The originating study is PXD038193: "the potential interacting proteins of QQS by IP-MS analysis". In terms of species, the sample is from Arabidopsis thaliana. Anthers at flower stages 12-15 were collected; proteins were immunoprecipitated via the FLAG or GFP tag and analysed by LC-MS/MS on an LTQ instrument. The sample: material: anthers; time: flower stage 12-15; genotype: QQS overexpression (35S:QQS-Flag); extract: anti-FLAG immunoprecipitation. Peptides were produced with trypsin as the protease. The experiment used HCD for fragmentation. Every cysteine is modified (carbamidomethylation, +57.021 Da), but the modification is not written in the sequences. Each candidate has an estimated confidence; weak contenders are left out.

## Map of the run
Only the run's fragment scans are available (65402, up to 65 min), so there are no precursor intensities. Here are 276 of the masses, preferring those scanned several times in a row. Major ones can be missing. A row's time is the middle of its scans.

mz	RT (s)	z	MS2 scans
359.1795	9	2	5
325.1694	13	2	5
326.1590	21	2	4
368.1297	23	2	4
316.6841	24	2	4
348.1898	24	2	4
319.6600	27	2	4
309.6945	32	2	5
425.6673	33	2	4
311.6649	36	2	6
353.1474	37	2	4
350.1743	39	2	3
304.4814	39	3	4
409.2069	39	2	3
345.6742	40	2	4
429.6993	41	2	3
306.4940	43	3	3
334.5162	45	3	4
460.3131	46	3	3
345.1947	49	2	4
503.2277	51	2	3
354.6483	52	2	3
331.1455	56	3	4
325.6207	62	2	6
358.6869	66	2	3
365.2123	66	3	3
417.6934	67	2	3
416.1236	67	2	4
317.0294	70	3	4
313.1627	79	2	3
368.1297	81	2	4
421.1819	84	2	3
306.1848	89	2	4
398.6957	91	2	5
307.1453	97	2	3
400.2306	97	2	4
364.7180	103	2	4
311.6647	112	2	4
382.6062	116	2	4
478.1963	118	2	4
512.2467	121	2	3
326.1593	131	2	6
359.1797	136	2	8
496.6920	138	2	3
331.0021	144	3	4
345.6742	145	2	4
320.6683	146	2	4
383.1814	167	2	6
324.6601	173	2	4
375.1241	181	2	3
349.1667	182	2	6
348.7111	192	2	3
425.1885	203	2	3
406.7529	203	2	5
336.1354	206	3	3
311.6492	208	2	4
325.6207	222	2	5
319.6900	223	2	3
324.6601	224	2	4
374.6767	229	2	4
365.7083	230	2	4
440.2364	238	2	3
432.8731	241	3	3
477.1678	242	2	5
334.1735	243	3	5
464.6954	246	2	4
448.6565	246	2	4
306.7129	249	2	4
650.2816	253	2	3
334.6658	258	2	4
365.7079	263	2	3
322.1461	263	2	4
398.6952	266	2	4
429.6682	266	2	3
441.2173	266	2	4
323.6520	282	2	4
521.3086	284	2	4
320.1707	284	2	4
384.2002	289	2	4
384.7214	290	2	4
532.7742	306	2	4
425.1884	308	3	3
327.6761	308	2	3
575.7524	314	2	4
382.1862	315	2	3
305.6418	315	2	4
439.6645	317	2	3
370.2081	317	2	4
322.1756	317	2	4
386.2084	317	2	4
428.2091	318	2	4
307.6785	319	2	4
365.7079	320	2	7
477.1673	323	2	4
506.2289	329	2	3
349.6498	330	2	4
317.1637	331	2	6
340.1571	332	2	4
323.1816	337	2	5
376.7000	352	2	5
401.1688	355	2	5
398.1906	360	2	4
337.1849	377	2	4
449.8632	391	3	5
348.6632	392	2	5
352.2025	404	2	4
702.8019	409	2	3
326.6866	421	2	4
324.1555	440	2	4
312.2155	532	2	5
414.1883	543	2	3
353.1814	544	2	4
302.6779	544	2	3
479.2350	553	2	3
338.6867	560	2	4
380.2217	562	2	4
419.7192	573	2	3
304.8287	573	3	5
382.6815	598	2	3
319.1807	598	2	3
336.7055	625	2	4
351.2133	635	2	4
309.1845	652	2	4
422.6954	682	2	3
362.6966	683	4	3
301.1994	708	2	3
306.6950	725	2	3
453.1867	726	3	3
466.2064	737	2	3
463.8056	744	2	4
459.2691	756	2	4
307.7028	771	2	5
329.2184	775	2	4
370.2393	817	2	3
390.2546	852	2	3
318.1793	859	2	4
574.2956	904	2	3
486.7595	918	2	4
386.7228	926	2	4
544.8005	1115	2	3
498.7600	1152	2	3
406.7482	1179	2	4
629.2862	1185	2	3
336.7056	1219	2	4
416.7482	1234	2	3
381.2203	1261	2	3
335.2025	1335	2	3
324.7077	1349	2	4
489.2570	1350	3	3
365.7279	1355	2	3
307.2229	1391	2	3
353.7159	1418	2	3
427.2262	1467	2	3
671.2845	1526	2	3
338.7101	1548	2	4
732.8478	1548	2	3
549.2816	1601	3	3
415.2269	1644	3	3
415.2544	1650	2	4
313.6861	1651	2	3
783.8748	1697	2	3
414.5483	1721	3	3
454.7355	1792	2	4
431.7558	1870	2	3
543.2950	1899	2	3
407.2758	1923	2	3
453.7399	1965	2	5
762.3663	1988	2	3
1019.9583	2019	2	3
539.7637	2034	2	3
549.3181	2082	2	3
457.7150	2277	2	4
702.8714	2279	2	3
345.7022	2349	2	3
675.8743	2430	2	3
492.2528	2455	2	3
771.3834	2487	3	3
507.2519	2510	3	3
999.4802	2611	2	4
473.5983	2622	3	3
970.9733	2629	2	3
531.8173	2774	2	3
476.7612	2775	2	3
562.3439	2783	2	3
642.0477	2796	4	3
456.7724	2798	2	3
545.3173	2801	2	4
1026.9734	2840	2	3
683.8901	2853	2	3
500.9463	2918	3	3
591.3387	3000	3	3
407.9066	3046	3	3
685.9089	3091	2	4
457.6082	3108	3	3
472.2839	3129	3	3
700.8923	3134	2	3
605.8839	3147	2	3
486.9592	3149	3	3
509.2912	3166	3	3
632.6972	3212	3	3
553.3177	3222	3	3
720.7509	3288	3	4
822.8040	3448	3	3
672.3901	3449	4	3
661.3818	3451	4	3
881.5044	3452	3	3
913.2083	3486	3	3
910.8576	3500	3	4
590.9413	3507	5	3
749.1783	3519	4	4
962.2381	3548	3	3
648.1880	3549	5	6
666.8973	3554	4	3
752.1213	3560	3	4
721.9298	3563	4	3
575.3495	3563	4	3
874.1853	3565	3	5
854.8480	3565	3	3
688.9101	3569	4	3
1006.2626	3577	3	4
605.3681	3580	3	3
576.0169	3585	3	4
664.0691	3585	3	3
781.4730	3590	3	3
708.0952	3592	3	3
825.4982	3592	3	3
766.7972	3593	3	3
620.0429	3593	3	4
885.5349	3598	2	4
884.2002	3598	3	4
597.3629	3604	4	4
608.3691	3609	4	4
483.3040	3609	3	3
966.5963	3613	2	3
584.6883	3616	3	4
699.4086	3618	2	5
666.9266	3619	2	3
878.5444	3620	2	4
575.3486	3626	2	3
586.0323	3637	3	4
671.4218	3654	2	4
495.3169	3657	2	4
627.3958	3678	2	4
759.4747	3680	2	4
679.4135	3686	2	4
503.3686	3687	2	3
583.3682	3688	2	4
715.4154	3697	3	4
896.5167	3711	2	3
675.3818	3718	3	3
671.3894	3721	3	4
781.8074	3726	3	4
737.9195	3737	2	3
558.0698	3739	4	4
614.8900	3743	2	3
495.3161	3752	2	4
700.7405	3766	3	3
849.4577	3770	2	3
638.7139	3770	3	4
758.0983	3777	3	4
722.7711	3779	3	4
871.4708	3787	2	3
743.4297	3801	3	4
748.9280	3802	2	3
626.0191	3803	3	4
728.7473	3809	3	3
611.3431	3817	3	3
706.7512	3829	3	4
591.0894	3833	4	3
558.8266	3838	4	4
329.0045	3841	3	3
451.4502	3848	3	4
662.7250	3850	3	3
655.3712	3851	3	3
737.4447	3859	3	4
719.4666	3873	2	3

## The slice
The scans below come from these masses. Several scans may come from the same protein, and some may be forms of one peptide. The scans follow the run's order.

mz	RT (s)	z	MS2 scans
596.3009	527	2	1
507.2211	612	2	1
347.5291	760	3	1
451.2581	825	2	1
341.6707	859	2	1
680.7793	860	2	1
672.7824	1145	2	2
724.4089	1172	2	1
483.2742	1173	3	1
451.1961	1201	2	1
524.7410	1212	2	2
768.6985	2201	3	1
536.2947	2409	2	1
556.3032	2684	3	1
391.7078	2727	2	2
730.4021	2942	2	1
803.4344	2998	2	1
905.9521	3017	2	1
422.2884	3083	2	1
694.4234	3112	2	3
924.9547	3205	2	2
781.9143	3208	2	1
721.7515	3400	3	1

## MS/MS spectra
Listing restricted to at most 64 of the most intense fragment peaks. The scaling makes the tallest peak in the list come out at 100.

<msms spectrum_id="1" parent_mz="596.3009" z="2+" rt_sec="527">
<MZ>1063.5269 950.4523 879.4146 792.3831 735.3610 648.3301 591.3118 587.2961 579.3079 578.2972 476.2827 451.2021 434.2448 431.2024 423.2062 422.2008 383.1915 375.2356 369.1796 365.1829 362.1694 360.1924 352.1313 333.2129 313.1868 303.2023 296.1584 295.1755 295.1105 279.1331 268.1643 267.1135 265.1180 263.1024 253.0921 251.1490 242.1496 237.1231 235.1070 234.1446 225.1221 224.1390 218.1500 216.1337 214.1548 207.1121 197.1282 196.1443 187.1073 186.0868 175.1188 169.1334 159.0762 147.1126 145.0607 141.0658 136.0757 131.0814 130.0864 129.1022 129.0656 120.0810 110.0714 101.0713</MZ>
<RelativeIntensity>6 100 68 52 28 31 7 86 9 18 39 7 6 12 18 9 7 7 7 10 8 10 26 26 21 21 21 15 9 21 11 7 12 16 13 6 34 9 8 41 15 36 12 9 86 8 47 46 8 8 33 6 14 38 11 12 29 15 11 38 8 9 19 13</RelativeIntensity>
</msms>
Potential peptides:
* QLASGSGDTTVR, very high, 99%
Fragment annotation:
m/z 175.1188: y1+
m/z 375.2356: y3+
m/z 476.2827: y4+
m/z 591.3118: y5+
m/z 648.3301: y6+
m/z 735.3610: y7+
m/z 792.3831: y8+
m/z 879.4146: y9+
m/z 950.4523: y10+
m/z 1063.5269: y11+
m/z 242.1496: b2+
m/z 313.1868: b3+
m/z 431.2024: y9-H2O++
m/z 224.1390: b2-H2O+
m/z 225.1221: b2-NH3+
m/z 295.1755: b3-H2O+
m/z 296.1584: b3-NH3+
m/z 383.1915: b4-NH3+
m/z 101.0713: a1+
m/z 214.1548: a2+
m/z 587.2961: precursor-H2O++
m/z 131.0814: int AS-CO
m/z 141.0658: int AS-H2O
m/z 145.0607: int SG
m/z 159.0762: int AS

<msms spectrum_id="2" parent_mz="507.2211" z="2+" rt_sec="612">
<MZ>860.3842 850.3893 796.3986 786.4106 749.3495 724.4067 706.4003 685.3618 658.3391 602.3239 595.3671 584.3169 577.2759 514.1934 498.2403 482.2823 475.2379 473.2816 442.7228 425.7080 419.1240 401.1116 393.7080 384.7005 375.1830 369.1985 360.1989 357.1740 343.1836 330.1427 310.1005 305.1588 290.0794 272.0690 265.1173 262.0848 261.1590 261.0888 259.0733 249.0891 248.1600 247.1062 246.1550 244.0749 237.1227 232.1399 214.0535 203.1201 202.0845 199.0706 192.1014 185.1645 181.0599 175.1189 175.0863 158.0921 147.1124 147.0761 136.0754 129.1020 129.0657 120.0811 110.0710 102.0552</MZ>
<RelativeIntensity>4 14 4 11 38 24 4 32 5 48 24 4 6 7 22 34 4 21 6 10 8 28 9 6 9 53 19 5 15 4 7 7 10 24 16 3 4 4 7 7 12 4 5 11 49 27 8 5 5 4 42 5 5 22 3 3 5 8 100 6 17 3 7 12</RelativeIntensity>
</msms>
Potential peptides:
* YTGDEICR, high, 95%
Fragment annotation:
m/z 175.1189: y1+
m/z 577.2759: y4+
m/z 850.3893: y7+
m/z 265.1173: b2+
m/z 158.0921: y1-NH3+
m/z 247.1062: b2-H2O+
m/z 237.1227: a2+
m/z 102.0552: Imm-E
m/z 136.0754: Imm-Y

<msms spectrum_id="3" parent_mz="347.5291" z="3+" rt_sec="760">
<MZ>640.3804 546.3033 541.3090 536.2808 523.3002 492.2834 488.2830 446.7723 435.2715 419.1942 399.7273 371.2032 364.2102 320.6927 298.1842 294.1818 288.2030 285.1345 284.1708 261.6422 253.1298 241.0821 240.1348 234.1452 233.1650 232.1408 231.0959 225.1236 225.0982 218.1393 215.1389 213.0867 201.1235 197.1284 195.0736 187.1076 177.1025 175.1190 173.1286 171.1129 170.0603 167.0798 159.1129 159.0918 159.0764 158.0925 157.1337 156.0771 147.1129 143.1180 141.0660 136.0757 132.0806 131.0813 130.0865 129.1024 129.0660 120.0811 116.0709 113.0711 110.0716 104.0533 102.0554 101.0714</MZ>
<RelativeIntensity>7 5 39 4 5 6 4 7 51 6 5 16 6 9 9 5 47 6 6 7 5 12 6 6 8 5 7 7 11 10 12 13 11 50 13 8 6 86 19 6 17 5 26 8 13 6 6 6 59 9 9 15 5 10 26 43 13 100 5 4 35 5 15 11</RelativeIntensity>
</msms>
Potential peptides:
* ELASVGISHK, very high, 99%
Fragment annotation:
m/z 147.1129: y1+
m/z 284.1708: y2+
m/z 371.2032: y3+
m/z 541.3090: y5+
m/z 640.3804: y6+
m/z 320.6927: y6++
m/z 364.2102: y7++
m/z 399.7273: y8++
m/z 129.1024: y1-H2O+
m/z 130.0865: y1-NH3+
m/z 177.1025: y3-H2O++
m/z 523.3002: y5-H2O+
m/z 225.1236: b2-H2O+
m/z 102.0554: a1+
m/z 215.1389: a2+
m/z 110.0716: Imm-H

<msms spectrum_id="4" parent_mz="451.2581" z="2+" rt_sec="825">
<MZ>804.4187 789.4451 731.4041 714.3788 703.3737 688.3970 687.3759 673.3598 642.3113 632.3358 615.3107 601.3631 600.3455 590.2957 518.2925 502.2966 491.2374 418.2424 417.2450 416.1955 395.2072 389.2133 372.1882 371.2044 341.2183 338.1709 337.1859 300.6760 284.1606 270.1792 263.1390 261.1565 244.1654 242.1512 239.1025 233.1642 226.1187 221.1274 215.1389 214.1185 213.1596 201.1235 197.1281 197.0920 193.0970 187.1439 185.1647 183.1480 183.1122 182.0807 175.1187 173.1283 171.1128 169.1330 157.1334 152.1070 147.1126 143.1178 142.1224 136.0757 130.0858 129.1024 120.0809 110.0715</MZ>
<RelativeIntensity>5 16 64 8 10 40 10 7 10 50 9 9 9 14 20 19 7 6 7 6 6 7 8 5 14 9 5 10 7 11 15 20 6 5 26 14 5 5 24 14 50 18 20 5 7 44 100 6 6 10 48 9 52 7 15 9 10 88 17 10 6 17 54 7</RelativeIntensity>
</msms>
Potential peptides:
* AVVNTLER, very high, 98%
Fragment annotation:
m/z 175.1187: y1+
m/z 417.2450: y3+
m/z 518.2925: y4+
m/z 632.3358: y5+
m/z 731.4041: y6+
m/z 171.1128: b2+
m/z 270.1792: b3+
m/z 615.3107: y5-NH3+
m/z 714.3788: y6-NH3+
m/z 143.1178: a2+

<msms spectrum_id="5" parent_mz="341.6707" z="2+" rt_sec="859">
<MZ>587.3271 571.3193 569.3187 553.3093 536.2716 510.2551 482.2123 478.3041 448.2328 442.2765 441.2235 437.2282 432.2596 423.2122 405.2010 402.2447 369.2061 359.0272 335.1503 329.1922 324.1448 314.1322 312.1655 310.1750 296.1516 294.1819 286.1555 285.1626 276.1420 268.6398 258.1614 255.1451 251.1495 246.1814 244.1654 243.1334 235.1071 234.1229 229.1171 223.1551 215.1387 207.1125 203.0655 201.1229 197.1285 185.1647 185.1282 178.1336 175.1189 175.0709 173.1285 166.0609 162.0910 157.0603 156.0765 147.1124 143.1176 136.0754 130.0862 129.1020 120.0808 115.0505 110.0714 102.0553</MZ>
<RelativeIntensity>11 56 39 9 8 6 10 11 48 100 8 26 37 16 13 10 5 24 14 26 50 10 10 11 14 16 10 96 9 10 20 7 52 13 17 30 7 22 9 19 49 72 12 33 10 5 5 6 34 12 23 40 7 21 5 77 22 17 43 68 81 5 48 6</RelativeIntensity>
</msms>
Potential peptides: no peptide assigned

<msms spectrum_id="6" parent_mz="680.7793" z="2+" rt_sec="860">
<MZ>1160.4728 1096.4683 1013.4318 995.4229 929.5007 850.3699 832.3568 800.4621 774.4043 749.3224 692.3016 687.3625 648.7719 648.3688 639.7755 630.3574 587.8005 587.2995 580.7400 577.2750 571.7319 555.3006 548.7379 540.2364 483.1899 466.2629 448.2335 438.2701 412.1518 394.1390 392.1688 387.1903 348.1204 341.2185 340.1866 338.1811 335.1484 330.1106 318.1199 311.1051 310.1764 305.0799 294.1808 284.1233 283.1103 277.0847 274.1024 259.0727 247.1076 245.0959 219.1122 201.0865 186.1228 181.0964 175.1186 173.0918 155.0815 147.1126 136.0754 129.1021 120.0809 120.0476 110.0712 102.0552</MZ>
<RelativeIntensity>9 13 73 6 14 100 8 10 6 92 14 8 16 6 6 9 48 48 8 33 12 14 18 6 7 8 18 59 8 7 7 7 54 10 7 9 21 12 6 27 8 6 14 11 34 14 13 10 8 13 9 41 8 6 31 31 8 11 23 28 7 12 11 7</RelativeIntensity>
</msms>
Relative to scan 2, the neutral mass is about 347.12 Da heavier. Recurring here: that scan's y1+, y4+ and y7+.
Potential peptides:
* AEM(ox)YTGDEICR, very high, 99%
Fragment annotation:
m/z 175.1186: y1+
m/z 335.1484: y2+
m/z 448.2335: y3+
m/z 577.2750: y4+
m/z 692.3016: y5+
m/z 749.3224: y6+
m/z 850.3699: y7+
m/z 1013.4318: y8+
m/z 1160.4728: y9+
m/z 580.7400: y9++
m/z 201.0865: b2+
m/z 348.1204: b3+
m/z 318.1199: y2-NH3+
m/z 832.3568: y7-H2O+
m/z 995.4229: y8-H2O+
m/z 1096.4683: y9-CH4SO+
m/z 548.7379: y9-CH4SO++
m/z 571.7319: y9-H2O++
m/z 284.1233: b3-CH4SO+
m/z 330.1106: b3-H2O+
m/z 173.0918: a2+
m/z 259.0727: int EM(ox)-H2O
m/z 274.1024: int TGD
m/z 277.0847: int EM(ox)
m/z 283.1103: int M(ox)Y-CO
m/z 311.1051: int M(ox)Y
m/z 394.1390: int M(ox)YT-H2O
m/z 412.1518: int M(ox)YT
m/z 102.0552: Imm-E
m/z 136.0754: Imm-Y

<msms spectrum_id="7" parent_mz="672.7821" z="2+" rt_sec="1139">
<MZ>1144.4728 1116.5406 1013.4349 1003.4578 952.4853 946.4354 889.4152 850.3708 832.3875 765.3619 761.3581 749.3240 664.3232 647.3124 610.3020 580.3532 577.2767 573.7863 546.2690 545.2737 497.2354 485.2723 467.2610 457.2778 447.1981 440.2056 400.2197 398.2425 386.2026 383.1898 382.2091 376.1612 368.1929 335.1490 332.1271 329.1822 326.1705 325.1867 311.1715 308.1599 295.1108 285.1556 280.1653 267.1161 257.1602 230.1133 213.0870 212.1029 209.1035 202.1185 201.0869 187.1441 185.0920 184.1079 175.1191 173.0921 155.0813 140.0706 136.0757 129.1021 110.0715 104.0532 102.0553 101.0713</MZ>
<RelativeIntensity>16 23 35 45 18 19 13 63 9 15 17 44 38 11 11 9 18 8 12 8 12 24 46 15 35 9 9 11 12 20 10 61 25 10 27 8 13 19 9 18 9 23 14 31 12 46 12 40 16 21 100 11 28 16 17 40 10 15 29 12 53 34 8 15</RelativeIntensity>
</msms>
Against scan 6, this peptide measures about 15.99 Da lighter. The peaks in common include scan 6's b2+, y1+, y2+, y4+, y6+, y7+ and y8+. Shifted by that mass: scan 6's b3+ to 332.1271, y9+ to 1144.4728.
Potential peptides:
* AEMYTGDEICR, very high, 99%
Fragment annotation:
m/z 175.1191: y1+
m/z 335.1490: y2+
m/z 577.2767: y4+
m/z 749.3240: y6+
m/z 850.3708: y7+
m/z 1013.4349: y8+
m/z 1144.4728: y9+
m/z 201.0869: b2+
m/z 332.1271: b3+
m/z 173.0921: a2+
m/z 102.0553: Imm-E
m/z 104.0532: Imm-M
m/z 136.0757: Imm-Y

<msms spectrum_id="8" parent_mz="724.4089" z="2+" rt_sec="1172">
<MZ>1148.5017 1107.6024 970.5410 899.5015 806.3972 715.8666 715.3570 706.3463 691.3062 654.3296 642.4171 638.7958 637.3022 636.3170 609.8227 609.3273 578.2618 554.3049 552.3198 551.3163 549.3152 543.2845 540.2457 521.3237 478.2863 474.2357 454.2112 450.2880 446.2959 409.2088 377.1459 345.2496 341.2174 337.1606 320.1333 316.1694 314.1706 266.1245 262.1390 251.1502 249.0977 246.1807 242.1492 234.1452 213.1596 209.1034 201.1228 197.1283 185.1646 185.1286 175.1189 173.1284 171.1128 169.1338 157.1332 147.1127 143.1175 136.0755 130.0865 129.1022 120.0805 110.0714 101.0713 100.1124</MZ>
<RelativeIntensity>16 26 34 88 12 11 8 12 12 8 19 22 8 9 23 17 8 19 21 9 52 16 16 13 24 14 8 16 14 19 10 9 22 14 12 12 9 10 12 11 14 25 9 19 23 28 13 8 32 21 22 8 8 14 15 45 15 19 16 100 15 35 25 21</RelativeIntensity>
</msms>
Potential peptides:
* VIQHAPCPVTVVK, very high, 99%
Fragment annotation:
m/z 147.1127: y1+
m/z 246.1807: y2+
m/z 345.2496: y3+
m/z 446.2959: y4+
m/z 642.4171: y6+
m/z 899.5015: y8+
m/z 970.5410: y9+
m/z 1107.6024: y10+
m/z 554.3049: y10++
m/z 213.1596: b2+
m/z 341.2174: b3+
m/z 549.3152: b5+
m/z 806.3972: b7+
m/z 129.1022: y1-H2O+
m/z 130.0865: y1-NH3+
m/z 609.3273: y11-H2O++
m/z 609.8227: y11-NH3++
m/z 543.2845: b10-H2O++
m/z 185.1646: a2+
m/z 169.1338: int PV-CO
m/z 173.1284: int VT-CO
m/z 197.1283: int PV
m/z 201.1228: int VT
m/z 209.1034: int HA
m/z 242.1492: int IQ
m/z 266.1245: int QH
m/z 337.1606: int QHA
m/z 454.2112: int PCPV
m/z 654.3296: int PCPVTV
m/z 101.0713: Imm-Q
m/z 110.0714: Imm-H

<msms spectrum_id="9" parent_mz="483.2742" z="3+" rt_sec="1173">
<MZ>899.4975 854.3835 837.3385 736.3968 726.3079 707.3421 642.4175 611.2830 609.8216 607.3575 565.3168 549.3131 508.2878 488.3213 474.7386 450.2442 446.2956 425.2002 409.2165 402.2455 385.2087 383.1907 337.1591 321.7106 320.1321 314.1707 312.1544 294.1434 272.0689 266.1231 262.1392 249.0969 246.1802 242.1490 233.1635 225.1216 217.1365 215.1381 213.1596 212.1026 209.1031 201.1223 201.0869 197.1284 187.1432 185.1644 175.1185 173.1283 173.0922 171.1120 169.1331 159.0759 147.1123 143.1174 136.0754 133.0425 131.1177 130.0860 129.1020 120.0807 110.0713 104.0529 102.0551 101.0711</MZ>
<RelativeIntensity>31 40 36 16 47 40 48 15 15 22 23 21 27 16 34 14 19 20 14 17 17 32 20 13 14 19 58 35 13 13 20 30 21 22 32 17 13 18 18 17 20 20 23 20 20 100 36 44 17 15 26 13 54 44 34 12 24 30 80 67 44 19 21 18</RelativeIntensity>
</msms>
Same neutral mass as scan 8, in a different charge state and at about the same time. The peaks in common include that scan's b2+, b5+, y1+, y2+, y4+, y6+ and y8+.
Potential peptides:
* VIQHAPCPVTVVK, very high, 99%
Fragment annotation:
m/z 147.1123: y1+
m/z 246.1802: y2+
m/z 173.1283: y3++
m/z 446.2956: y4+
m/z 642.4175: y6+
m/z 321.7106: y6++
m/z 899.4975: y8+
m/z 213.1596: b2+
m/z 549.3131: b5+
m/z 129.1020: y1-H2O+
m/z 130.0860: y1-NH3+
m/z 215.1381: y4-NH3++
m/z 609.8216: y11-NH3++
m/z 185.1644: a2+
m/z 337.1591: int QHA
m/z 450.2442: int IQHA
m/z 101.0711: Imm-Q
m/z 110.0713: Imm-H
m/z 133.0425: Imm-C(cam)

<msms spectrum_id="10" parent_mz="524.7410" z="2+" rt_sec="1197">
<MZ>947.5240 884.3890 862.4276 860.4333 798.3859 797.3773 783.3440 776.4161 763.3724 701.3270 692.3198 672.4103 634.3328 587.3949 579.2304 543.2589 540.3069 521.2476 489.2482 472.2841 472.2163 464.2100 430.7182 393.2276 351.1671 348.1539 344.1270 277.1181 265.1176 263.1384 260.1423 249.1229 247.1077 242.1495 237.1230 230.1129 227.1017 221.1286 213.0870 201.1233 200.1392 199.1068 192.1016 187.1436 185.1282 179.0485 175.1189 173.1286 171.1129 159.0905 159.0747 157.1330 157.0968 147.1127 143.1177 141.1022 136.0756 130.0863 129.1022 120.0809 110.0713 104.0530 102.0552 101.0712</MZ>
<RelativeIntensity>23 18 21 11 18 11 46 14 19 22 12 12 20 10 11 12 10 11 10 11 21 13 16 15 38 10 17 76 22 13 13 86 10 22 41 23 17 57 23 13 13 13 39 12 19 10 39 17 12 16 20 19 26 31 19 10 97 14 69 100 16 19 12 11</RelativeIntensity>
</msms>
Potential peptides:
* FEAPDMKPN, high, 95%
Fragment annotation:
m/z 230.1129: y2+
m/z 489.2482: y4+
m/z 701.3270: y6+
m/z 351.1671: y6++
m/z 277.1181: b2+
m/z 348.1539: b3+
m/z 213.0870: y2-NH3+
m/z 472.2163: y4-NH3+
m/z 249.1229: a2+
m/z 344.1270: int PDM
m/z 102.0552: Imm-E
m/z 104.0530: Imm-M
m/z 120.0809: Imm-F

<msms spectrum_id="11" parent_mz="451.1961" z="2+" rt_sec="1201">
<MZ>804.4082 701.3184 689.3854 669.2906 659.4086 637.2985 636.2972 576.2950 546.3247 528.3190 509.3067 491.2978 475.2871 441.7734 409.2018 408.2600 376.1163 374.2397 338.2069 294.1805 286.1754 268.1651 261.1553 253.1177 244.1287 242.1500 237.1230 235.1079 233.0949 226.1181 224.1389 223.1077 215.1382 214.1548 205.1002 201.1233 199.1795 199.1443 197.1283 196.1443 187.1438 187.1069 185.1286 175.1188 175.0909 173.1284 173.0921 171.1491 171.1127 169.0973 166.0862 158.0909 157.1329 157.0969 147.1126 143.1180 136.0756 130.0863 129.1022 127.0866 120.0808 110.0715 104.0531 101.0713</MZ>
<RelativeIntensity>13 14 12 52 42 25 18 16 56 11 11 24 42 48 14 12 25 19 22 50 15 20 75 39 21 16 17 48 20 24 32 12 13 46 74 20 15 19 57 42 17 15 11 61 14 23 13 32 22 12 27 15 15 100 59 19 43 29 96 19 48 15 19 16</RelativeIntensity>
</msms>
Potential peptides:
* TMMEDFK, high, 90%
Fragment annotation:
m/z 147.1126: y1+
m/z 294.1805: y2+
m/z 669.2906: y5+
m/z 233.0949: b2+
m/z 129.1022: y1-H2O+
m/z 130.0863: y1-NH3+
m/z 205.1002: a2+
m/z 104.0531: Imm-M
m/z 120.0808: Imm-F

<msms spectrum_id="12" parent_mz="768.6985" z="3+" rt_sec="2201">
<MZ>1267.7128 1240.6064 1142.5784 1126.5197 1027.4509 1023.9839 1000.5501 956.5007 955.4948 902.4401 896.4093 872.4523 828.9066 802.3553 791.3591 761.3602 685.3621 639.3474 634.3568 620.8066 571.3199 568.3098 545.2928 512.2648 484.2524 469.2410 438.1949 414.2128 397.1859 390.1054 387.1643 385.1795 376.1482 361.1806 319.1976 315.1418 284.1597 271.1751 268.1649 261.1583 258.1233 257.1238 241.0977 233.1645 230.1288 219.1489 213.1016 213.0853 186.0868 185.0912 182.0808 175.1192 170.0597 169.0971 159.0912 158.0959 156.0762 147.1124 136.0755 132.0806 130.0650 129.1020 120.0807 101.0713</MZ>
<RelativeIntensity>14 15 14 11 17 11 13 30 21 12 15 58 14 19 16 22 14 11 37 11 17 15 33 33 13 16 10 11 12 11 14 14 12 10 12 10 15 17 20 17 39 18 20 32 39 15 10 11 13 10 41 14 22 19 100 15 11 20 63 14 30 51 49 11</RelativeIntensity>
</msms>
Potential peptides:
* WAENFCNDPAVKPVMPETAK, very high, 99%
Fragment annotation:
m/z 147.1124: y1+
m/z 319.1976: y3+
m/z 545.2928: y5+
m/z 872.4523: y8+
m/z 1000.5501: y9+
m/z 1267.7128: y12+
m/z 634.3568: y12++
m/z 828.9066: y15++
m/z 902.4401: y16++
m/z 1023.9839: y18++
m/z 258.1233: b2+
m/z 387.1643: b3+
m/z 129.1020: y1-H2O+
m/z 230.1288: a2+
m/z 268.1649: int PAV
m/z 390.1054: int CND
m/z 120.0807: Imm-F
m/z 159.0912: Imm-W

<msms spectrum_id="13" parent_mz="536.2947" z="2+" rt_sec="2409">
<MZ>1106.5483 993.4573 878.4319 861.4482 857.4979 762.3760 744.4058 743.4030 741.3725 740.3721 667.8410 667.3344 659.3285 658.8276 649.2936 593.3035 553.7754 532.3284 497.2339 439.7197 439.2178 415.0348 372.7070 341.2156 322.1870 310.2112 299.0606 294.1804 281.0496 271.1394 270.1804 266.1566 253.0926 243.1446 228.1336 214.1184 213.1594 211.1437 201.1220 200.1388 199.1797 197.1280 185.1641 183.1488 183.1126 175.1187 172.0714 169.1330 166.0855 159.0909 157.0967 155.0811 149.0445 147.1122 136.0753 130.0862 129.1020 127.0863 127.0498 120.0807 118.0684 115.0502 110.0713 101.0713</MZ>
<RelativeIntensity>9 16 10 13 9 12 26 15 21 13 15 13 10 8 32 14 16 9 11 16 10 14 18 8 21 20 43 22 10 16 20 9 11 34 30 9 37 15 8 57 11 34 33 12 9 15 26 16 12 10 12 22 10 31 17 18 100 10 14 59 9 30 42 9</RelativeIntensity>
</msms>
Potential peptides:
* IPVIPDDFR, very high, 99%
Fragment annotation:
m/z 175.1187: y1+
m/z 322.1870: y2+
m/z 649.2936: y5+
m/z 762.3760: y6+
m/z 861.4482: y7+
m/z 211.1437: b2+
m/z 310.2112: b3+
m/z 183.1488: a2+
m/z 120.0807: Imm-F
Likely also present: GGGVNLIDHFNGQFK [z=3] - b2+ 115.0502, y1+ 147.1122, b3+ 172.0714, b4+ 271.1394, y2+ 294.1804, y5+ 593.3035, y6+ 740.3721

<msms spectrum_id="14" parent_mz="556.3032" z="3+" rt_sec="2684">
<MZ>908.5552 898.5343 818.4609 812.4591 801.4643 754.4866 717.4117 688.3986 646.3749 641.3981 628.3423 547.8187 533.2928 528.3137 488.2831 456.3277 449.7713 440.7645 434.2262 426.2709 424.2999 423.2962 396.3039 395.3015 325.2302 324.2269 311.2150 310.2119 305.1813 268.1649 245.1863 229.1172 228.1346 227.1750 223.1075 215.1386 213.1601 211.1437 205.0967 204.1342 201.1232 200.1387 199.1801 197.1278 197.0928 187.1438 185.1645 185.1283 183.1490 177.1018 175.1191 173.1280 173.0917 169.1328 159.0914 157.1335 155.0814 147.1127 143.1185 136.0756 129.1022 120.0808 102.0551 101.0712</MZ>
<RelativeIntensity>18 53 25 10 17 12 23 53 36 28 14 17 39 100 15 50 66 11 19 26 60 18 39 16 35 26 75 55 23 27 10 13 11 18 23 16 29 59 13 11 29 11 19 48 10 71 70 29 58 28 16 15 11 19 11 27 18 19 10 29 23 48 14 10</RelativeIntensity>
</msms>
Potential peptides:
* LVSYGTEVTAIVETGK, very high, 99%
Fragment annotation:
m/z 147.1127: y1+
m/z 204.1342: y2+
m/z 305.1813: y3+
m/z 434.2262: y4+
m/z 533.2928: y5+
m/z 646.3749: y6+
m/z 717.4117: y7+
m/z 818.4609: y8+
m/z 213.1601: b2+
m/z 129.1022: y1-H2O+
m/z 185.1645: a2+
m/z 102.0551: Imm-E
m/z 136.0756: Imm-Y
Likely also present: GFGPLLPGNLK [z=2] - b2+ 205.0967, y5+ 528.3137, y6+ 641.3981, y7+ 754.4866, y9+ 908.5552

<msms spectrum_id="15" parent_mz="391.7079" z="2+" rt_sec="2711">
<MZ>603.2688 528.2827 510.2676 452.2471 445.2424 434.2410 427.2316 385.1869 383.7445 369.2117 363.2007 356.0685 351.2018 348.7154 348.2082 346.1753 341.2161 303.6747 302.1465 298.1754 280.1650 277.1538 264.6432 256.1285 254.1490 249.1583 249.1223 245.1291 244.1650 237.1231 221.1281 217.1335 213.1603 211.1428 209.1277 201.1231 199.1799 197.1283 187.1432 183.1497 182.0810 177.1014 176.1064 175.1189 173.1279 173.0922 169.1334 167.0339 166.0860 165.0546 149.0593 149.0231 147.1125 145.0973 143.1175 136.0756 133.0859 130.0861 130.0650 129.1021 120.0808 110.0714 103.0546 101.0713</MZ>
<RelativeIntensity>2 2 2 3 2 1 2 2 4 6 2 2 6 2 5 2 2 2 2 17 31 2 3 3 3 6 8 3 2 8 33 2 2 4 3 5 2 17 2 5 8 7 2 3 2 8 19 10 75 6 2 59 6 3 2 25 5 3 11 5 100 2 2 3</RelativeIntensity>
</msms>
Potential peptides:
* TFPVTAF, high, 95%
Fragment annotation:
m/z 166.0860: y1+
m/z 237.1231: y2+
m/z 249.1223: b2+
m/z 346.1753: b3+
m/z 445.2424: b4+
m/z 427.2316: b4-H2O+
m/z 528.2827: b5-H2O+
m/z 221.1281: a2+
m/z 145.0973: int TA-CO
m/z 169.1334: int PV-CO
m/z 173.0922: int TA
m/z 173.1279: int VT-CO
m/z 197.1283: int PV
m/z 201.1231: int VT
m/z 217.1335: int FP-CO
m/z 245.1291: int FP
m/z 280.1650: int PVT-H2O
m/z 298.1754: int PVT
m/z 369.2117: int PVTA
m/z 120.0808: Imm-F

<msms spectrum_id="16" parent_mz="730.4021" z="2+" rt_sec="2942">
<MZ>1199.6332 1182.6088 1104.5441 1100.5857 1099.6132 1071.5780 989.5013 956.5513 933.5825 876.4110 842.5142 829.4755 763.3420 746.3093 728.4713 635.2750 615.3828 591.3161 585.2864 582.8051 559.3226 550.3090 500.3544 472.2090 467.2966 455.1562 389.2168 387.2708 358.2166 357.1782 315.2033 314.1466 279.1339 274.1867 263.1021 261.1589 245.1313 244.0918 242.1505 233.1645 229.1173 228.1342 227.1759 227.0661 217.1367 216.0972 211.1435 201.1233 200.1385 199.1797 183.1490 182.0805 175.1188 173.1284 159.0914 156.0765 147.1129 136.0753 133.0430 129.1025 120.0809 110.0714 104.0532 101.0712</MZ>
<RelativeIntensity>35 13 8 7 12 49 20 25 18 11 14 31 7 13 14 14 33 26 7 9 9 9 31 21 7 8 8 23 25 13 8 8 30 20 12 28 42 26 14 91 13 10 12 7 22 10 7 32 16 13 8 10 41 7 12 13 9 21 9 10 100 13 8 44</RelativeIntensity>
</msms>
Potential peptides:
* FLQDNNLDLLVR, very high, 99%
Fragment annotation:
m/z 175.1188: y1+
m/z 274.1867: y2+
m/z 387.2708: y3+
m/z 500.3544: y4+
m/z 615.3828: y5+
m/z 728.4713: y6+
m/z 842.5142: y7+
m/z 956.5513: y8+
m/z 1071.5780: y9+
m/z 1199.6332: y10+
m/z 261.1589: b2+
m/z 389.2168: b3+
m/z 1182.6088: y10-NH3+
m/z 591.3161: y10-H2O++
m/z 233.1645: a2+
m/z 199.1797: int LL-CO
m/z 200.1385: int NL-CO
m/z 201.1233: int LD-CO
m/z 216.0972: int QD-CO
m/z 227.1759: int LL
m/z 228.1342: int NL
m/z 229.1173: int LD
m/z 242.1505: int LQ
m/z 244.0918: int QD
m/z 357.1782: int LQD
m/z 101.0712: Imm-Q
m/z 120.0809: Imm-F

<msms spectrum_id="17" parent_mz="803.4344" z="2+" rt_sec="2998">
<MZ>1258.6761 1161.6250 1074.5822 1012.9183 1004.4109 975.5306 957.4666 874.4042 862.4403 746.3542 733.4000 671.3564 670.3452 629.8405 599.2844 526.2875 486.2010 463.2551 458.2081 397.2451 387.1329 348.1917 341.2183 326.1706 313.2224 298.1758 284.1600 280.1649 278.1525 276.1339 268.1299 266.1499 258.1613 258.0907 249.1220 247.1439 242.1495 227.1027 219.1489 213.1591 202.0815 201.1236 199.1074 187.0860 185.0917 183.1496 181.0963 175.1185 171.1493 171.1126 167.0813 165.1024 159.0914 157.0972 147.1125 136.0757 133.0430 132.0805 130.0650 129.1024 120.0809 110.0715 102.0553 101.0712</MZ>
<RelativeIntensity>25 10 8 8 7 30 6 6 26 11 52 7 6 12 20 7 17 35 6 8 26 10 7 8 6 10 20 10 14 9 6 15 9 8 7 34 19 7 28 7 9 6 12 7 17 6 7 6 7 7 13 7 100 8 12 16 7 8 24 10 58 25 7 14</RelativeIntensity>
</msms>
Potential peptides:
* VFTPSVIEPSFGIGR, very high, 99%
Fragment annotation:
m/z 175.1185: y1+
m/z 733.4000: y7+
m/z 862.4403: y8+
m/z 975.5306: y9+
m/z 1161.6250: y11+
m/z 1258.6761: y12+
m/z 629.8405: y12++
m/z 247.1439: b2+
m/z 348.1917: b3+
m/z 671.3564: y13-H2O++
m/z 219.1489: a2+
m/z 266.1499: int PSV-H2O
m/z 284.1600: int PSV
m/z 397.2451: int PSVI
m/z 526.2875: int PSVIE
m/z 102.0553: Imm-E
m/z 120.0809: Imm-F

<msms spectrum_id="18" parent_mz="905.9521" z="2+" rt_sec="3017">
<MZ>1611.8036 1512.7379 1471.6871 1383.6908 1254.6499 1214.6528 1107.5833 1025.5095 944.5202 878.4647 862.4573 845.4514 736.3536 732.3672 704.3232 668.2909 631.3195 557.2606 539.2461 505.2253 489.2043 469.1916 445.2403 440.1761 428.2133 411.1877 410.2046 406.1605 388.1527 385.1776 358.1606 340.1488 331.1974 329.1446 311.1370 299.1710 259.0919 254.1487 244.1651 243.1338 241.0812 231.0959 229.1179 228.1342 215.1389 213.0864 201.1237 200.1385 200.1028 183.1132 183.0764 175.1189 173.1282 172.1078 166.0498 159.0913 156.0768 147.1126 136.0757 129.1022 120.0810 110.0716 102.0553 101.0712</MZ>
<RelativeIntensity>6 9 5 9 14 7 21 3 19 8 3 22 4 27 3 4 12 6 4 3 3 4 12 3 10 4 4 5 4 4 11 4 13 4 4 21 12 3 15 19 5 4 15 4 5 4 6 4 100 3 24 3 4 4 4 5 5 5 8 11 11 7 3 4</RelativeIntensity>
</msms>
Potential peptides:
* AQVEEFYVITWNSPK, very high, 99%
Fragment annotation:
m/z 147.1126: y1+
m/z 244.1651: y2+
m/z 331.1974: y3+
m/z 445.2403: y4+
m/z 631.3195: y5+
m/z 732.3672: y6+
m/z 845.4514: y7+
m/z 944.5202: y8+
m/z 1107.5833: y9+
m/z 1254.6499: y10+
m/z 1383.6908: y11+
m/z 1512.7379: y12+
m/z 1611.8036: y13+
m/z 200.1028: b2+
m/z 299.1710: b3+
m/z 428.2133: b4+
m/z 557.2606: b5+
m/z 704.3232: b6+
m/z 129.1022: y1-H2O+
m/z 183.0764: b2-NH3+
m/z 410.2046: b4-H2O+
m/z 411.1877: b4-NH3+
m/z 539.2461: b5-H2O+
m/z 172.1078: a2+
m/z 200.1385: int QV-CO
m/z 201.1237: int VE-CO
m/z 215.1389: int IT
m/z 228.1342: int QV
m/z 229.1179: int VE
m/z 231.0959: int EE-CO
m/z 241.0812: int EE-H2O
m/z 259.0919: int EE
m/z 311.1370: int FY
m/z 340.1488: int VEE-H2O
m/z 358.1606: int VEE
m/z 388.1527: int EEF-H2O
m/z 406.1605: int EEF
m/z 505.2253: int VEEF
m/z 101.0712: Imm-Q
m/z 102.0553: Imm-E
m/z 120.0810: Imm-F
m/z 136.0757: Imm-Y
m/z 159.0913: Imm-W

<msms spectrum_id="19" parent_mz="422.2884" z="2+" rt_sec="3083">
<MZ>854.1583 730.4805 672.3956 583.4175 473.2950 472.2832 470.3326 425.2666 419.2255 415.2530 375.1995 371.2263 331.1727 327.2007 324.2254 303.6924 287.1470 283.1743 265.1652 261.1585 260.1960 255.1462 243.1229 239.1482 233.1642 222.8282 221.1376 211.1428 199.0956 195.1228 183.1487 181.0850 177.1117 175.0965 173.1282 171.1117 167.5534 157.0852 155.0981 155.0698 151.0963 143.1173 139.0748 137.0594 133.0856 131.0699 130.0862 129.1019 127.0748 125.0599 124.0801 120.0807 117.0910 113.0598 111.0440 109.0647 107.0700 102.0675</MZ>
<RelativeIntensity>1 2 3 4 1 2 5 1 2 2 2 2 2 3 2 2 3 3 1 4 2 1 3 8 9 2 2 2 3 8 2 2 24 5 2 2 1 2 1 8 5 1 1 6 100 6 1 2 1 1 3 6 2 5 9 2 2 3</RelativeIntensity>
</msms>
Potential peptides:
* IFLPIIK, high, 85%
Fragment annotation:
m/z 260.1960: y2+
m/z 470.3326: y4+
m/z 583.4175: y5+
m/z 730.4805: y6+
m/z 261.1585: b2+
m/z 129.1019: y1-H2O+
m/z 130.0862: y1-NH3+
m/z 233.1642: a2+
m/z 120.0807: Imm-F

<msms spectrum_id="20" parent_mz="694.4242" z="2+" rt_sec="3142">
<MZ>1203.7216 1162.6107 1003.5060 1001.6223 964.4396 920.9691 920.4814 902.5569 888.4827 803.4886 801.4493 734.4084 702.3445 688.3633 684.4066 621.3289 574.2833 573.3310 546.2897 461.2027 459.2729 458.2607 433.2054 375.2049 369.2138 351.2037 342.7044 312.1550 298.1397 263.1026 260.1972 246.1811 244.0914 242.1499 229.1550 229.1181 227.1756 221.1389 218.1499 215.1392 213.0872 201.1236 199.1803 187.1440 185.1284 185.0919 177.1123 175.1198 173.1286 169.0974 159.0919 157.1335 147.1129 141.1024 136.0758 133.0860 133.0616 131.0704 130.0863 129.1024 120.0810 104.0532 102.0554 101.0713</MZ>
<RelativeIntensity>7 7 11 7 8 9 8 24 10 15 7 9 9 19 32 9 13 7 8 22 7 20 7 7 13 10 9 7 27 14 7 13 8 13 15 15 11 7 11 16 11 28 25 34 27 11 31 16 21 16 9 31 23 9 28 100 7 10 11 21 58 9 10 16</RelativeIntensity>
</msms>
Potential peptides:
* AITTVVTISEILK, very high, 99%
Fragment annotation:
m/z 147.1129: y1+
m/z 260.1972: y2+
m/z 803.4886: y7+
m/z 902.5569: y8+
m/z 1001.6223: y9+
m/z 1203.7216: y11+
m/z 185.1284: b2+
m/z 129.1024: y1-H2O+
m/z 130.0863: y1-NH3+
m/z 369.2138: b4-H2O+
m/z 157.1335: a2+
m/z 102.0554: Imm-E

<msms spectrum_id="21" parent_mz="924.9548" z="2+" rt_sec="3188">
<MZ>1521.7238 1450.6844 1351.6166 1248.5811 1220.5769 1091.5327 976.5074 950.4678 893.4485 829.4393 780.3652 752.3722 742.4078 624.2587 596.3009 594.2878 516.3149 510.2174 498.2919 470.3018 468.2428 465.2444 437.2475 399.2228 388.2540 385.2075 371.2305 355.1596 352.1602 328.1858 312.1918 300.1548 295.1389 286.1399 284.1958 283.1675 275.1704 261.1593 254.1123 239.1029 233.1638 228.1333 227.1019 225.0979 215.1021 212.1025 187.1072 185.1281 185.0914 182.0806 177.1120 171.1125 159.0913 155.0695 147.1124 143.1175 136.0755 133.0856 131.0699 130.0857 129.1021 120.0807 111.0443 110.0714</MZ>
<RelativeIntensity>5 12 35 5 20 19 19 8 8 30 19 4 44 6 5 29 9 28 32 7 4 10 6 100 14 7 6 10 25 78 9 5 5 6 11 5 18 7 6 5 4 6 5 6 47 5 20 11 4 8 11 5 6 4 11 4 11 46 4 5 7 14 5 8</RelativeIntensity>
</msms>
Potential peptides:
* DVLAVMEDFSPEQLGAK, very high, 99%
Fragment annotation:
m/z 147.1124: y1+
m/z 275.1704: y3+
m/z 388.2540: y4+
m/z 516.3149: y5+
m/z 742.4078: y7+
m/z 829.4393: y8+
m/z 976.5074: y9+
m/z 1091.5327: y10+
m/z 1220.5769: y11+
m/z 1351.6166: y12+
m/z 1450.6844: y13+
m/z 1521.7238: y14+
m/z 215.1021: b2+
m/z 328.1858: b3+
m/z 399.2228: b4+
m/z 498.2919: b5+
m/z 129.1021: y1-H2O+
m/z 130.0857: y1-NH3+
m/z 371.2305: y4-NH3+
m/z 187.1072: a2+
m/z 143.1175: int AV-CO
m/z 171.1125: int AV
m/z 185.0914: int SP
m/z 185.1281: int LA
m/z 227.1019: int PE
m/z 284.1958: int VLA
m/z 355.1596: int PEQ
m/z 468.2428: int PEQL
m/z 596.3009: int PEQLGA
m/z 120.0807: Imm-F

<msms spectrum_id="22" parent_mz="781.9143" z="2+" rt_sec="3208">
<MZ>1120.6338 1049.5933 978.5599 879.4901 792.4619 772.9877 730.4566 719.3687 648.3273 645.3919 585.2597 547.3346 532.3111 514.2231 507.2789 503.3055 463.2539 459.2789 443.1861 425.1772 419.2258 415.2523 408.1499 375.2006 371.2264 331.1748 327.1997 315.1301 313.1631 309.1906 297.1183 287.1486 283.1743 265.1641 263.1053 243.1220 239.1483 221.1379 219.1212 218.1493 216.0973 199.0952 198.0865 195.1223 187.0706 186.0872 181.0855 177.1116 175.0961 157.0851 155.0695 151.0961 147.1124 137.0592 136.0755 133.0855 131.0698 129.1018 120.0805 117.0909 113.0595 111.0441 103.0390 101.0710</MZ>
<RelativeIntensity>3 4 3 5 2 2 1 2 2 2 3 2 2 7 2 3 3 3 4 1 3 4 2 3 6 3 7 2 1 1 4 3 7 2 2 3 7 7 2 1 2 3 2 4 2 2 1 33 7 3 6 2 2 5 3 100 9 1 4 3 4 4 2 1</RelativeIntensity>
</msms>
Potential peptides:
* (ac)-GSQQAAVSFLSNLAK, very high, 99%
Fragment annotation:
m/z 147.1124: y1+
m/z 218.1493: y2+
m/z 532.3111: y5+
m/z 645.3919: y6+
m/z 792.4619: y7+
m/z 879.4901: y8+
m/z 978.5599: y9+
m/z 1049.5933: y10+
m/z 1120.6338: y11+
m/z 187.0706: b2+
m/z 315.1301: b3+
m/z 443.1861: b4+
m/z 514.2231: b5+
m/z 585.2597: b6+
m/z 129.1018: y1-H2O+
m/z 297.1183: b3-H2O+
m/z 425.1772: b4-H2O+
m/z 101.0710: Imm-Q
m/z 120.0805: Imm-F

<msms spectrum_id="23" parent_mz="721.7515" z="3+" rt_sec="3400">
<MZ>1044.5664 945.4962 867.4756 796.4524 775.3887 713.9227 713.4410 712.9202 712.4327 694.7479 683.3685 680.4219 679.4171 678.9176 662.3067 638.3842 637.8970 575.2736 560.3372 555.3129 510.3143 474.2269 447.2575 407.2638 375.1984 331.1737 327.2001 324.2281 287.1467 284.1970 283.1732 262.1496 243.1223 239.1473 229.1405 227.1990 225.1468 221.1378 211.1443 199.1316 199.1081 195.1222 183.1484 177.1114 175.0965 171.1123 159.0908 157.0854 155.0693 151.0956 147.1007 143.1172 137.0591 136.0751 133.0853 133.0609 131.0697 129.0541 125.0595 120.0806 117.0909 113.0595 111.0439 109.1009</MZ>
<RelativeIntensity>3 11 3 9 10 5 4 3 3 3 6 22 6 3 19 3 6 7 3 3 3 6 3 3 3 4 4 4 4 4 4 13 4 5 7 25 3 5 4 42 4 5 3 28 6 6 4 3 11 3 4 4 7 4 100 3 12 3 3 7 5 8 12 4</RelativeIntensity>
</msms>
Potential peptides:
* VAIAEAGAIPLLVGLLSTPDSR, very high, 99%
Fragment annotation:
m/z 262.1496: y2+
m/z 474.2269: y4+
m/z 575.2736: y5+
m/z 662.3067: y6+
m/z 775.3887: y7+
m/z 945.4962: y9+
m/z 1044.5664: y10+
m/z 171.1123: b2+
m/z 284.1970: b3+
m/z 555.3129: b6+
m/z 683.3685: b8+
m/z 796.4524: b9+
m/z 143.1172: a2+

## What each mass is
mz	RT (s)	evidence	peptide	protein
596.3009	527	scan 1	QLASGSGDTTVR	NLE1
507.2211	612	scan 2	YTGDEICR	hypothetical protein (A0A5S9TFP6)
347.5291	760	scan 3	ELASVGISHK	At1g29880
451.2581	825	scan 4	AVVNTLER	At1g29880
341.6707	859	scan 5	unlabelled	-
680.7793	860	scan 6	AEM(ox)YTGDEICR	hypothetical protein (A0A5S9TFP6)
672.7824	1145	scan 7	AEMYTGDEICR	hypothetical protein (A0A5S9TFP6)
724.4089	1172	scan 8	VIQHAPCPVTVVK	hypothetical protein (A0A384LEC5)
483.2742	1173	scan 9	VIQHAPCPVTVVK	hypothetical protein (A0A384LEC5)
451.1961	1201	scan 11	TMMEDFK	PAPP5
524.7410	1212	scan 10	FEAPDMKPN	PAPP5
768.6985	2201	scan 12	WAENFCNDPAVKPVMPETAK	GSTU17
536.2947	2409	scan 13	IPVIPDDFR	PUB13
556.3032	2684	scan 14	LVSYGTEVTAIVETGK	hypothetical protein (A0A5S9TFP6)
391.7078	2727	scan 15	TFPVTAF	hypothetical protein (A0A5S9TFP6)
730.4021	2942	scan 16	FLQDNNLDLLVR	PAPP5
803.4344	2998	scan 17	VFTPSVIEPSFGIGR	At1g29880
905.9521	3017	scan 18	AQVEEFYVITWNSPK	psaD1 (or a close relative)
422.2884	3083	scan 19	IFLPIIK	DIT2-1 (or a close relative)
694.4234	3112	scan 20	AITTVVTISEILK	DAN1
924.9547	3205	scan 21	DVLAVMEDFSPEQLGAK	At1g29880
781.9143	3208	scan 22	(ac)-GSQQAAVSFLSNLAK	PHB3
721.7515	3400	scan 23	VAIAEAGAIPLLVGLLSTPDSR	PUB13

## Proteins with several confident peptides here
- Scans 2, 6, 7, 14 and 15: 4 peptides of hypothetical protein (AT9943_LOCUS759, A0A5S9TFP6). These scans cover residues 12-22, 74-89 and 130-136 of its 180 residues.
- Scans 3, 4, 17 and 21: 4 peptides of Glycine--tRNA ligase, mitochondrial 1 (At1g29880, O23627). These scans cover residues 119-126, 238-254, 568-582 and 639-648 of its 729 residues.
- Scans 10, 11 and 16: 3 peptides of Serine/threonine-protein phosphatase 5 (PAPP5, Q84XU2). These scans cover residues 233-239, 454-465 and 504-512 of its 538 residues.
- Scans 13 and 23: 2 peptides of U-box domain-containing protein 13 (PUB13, Q9SNC6). These scans cover residues 253-261 and 388-409 of its 660 residues.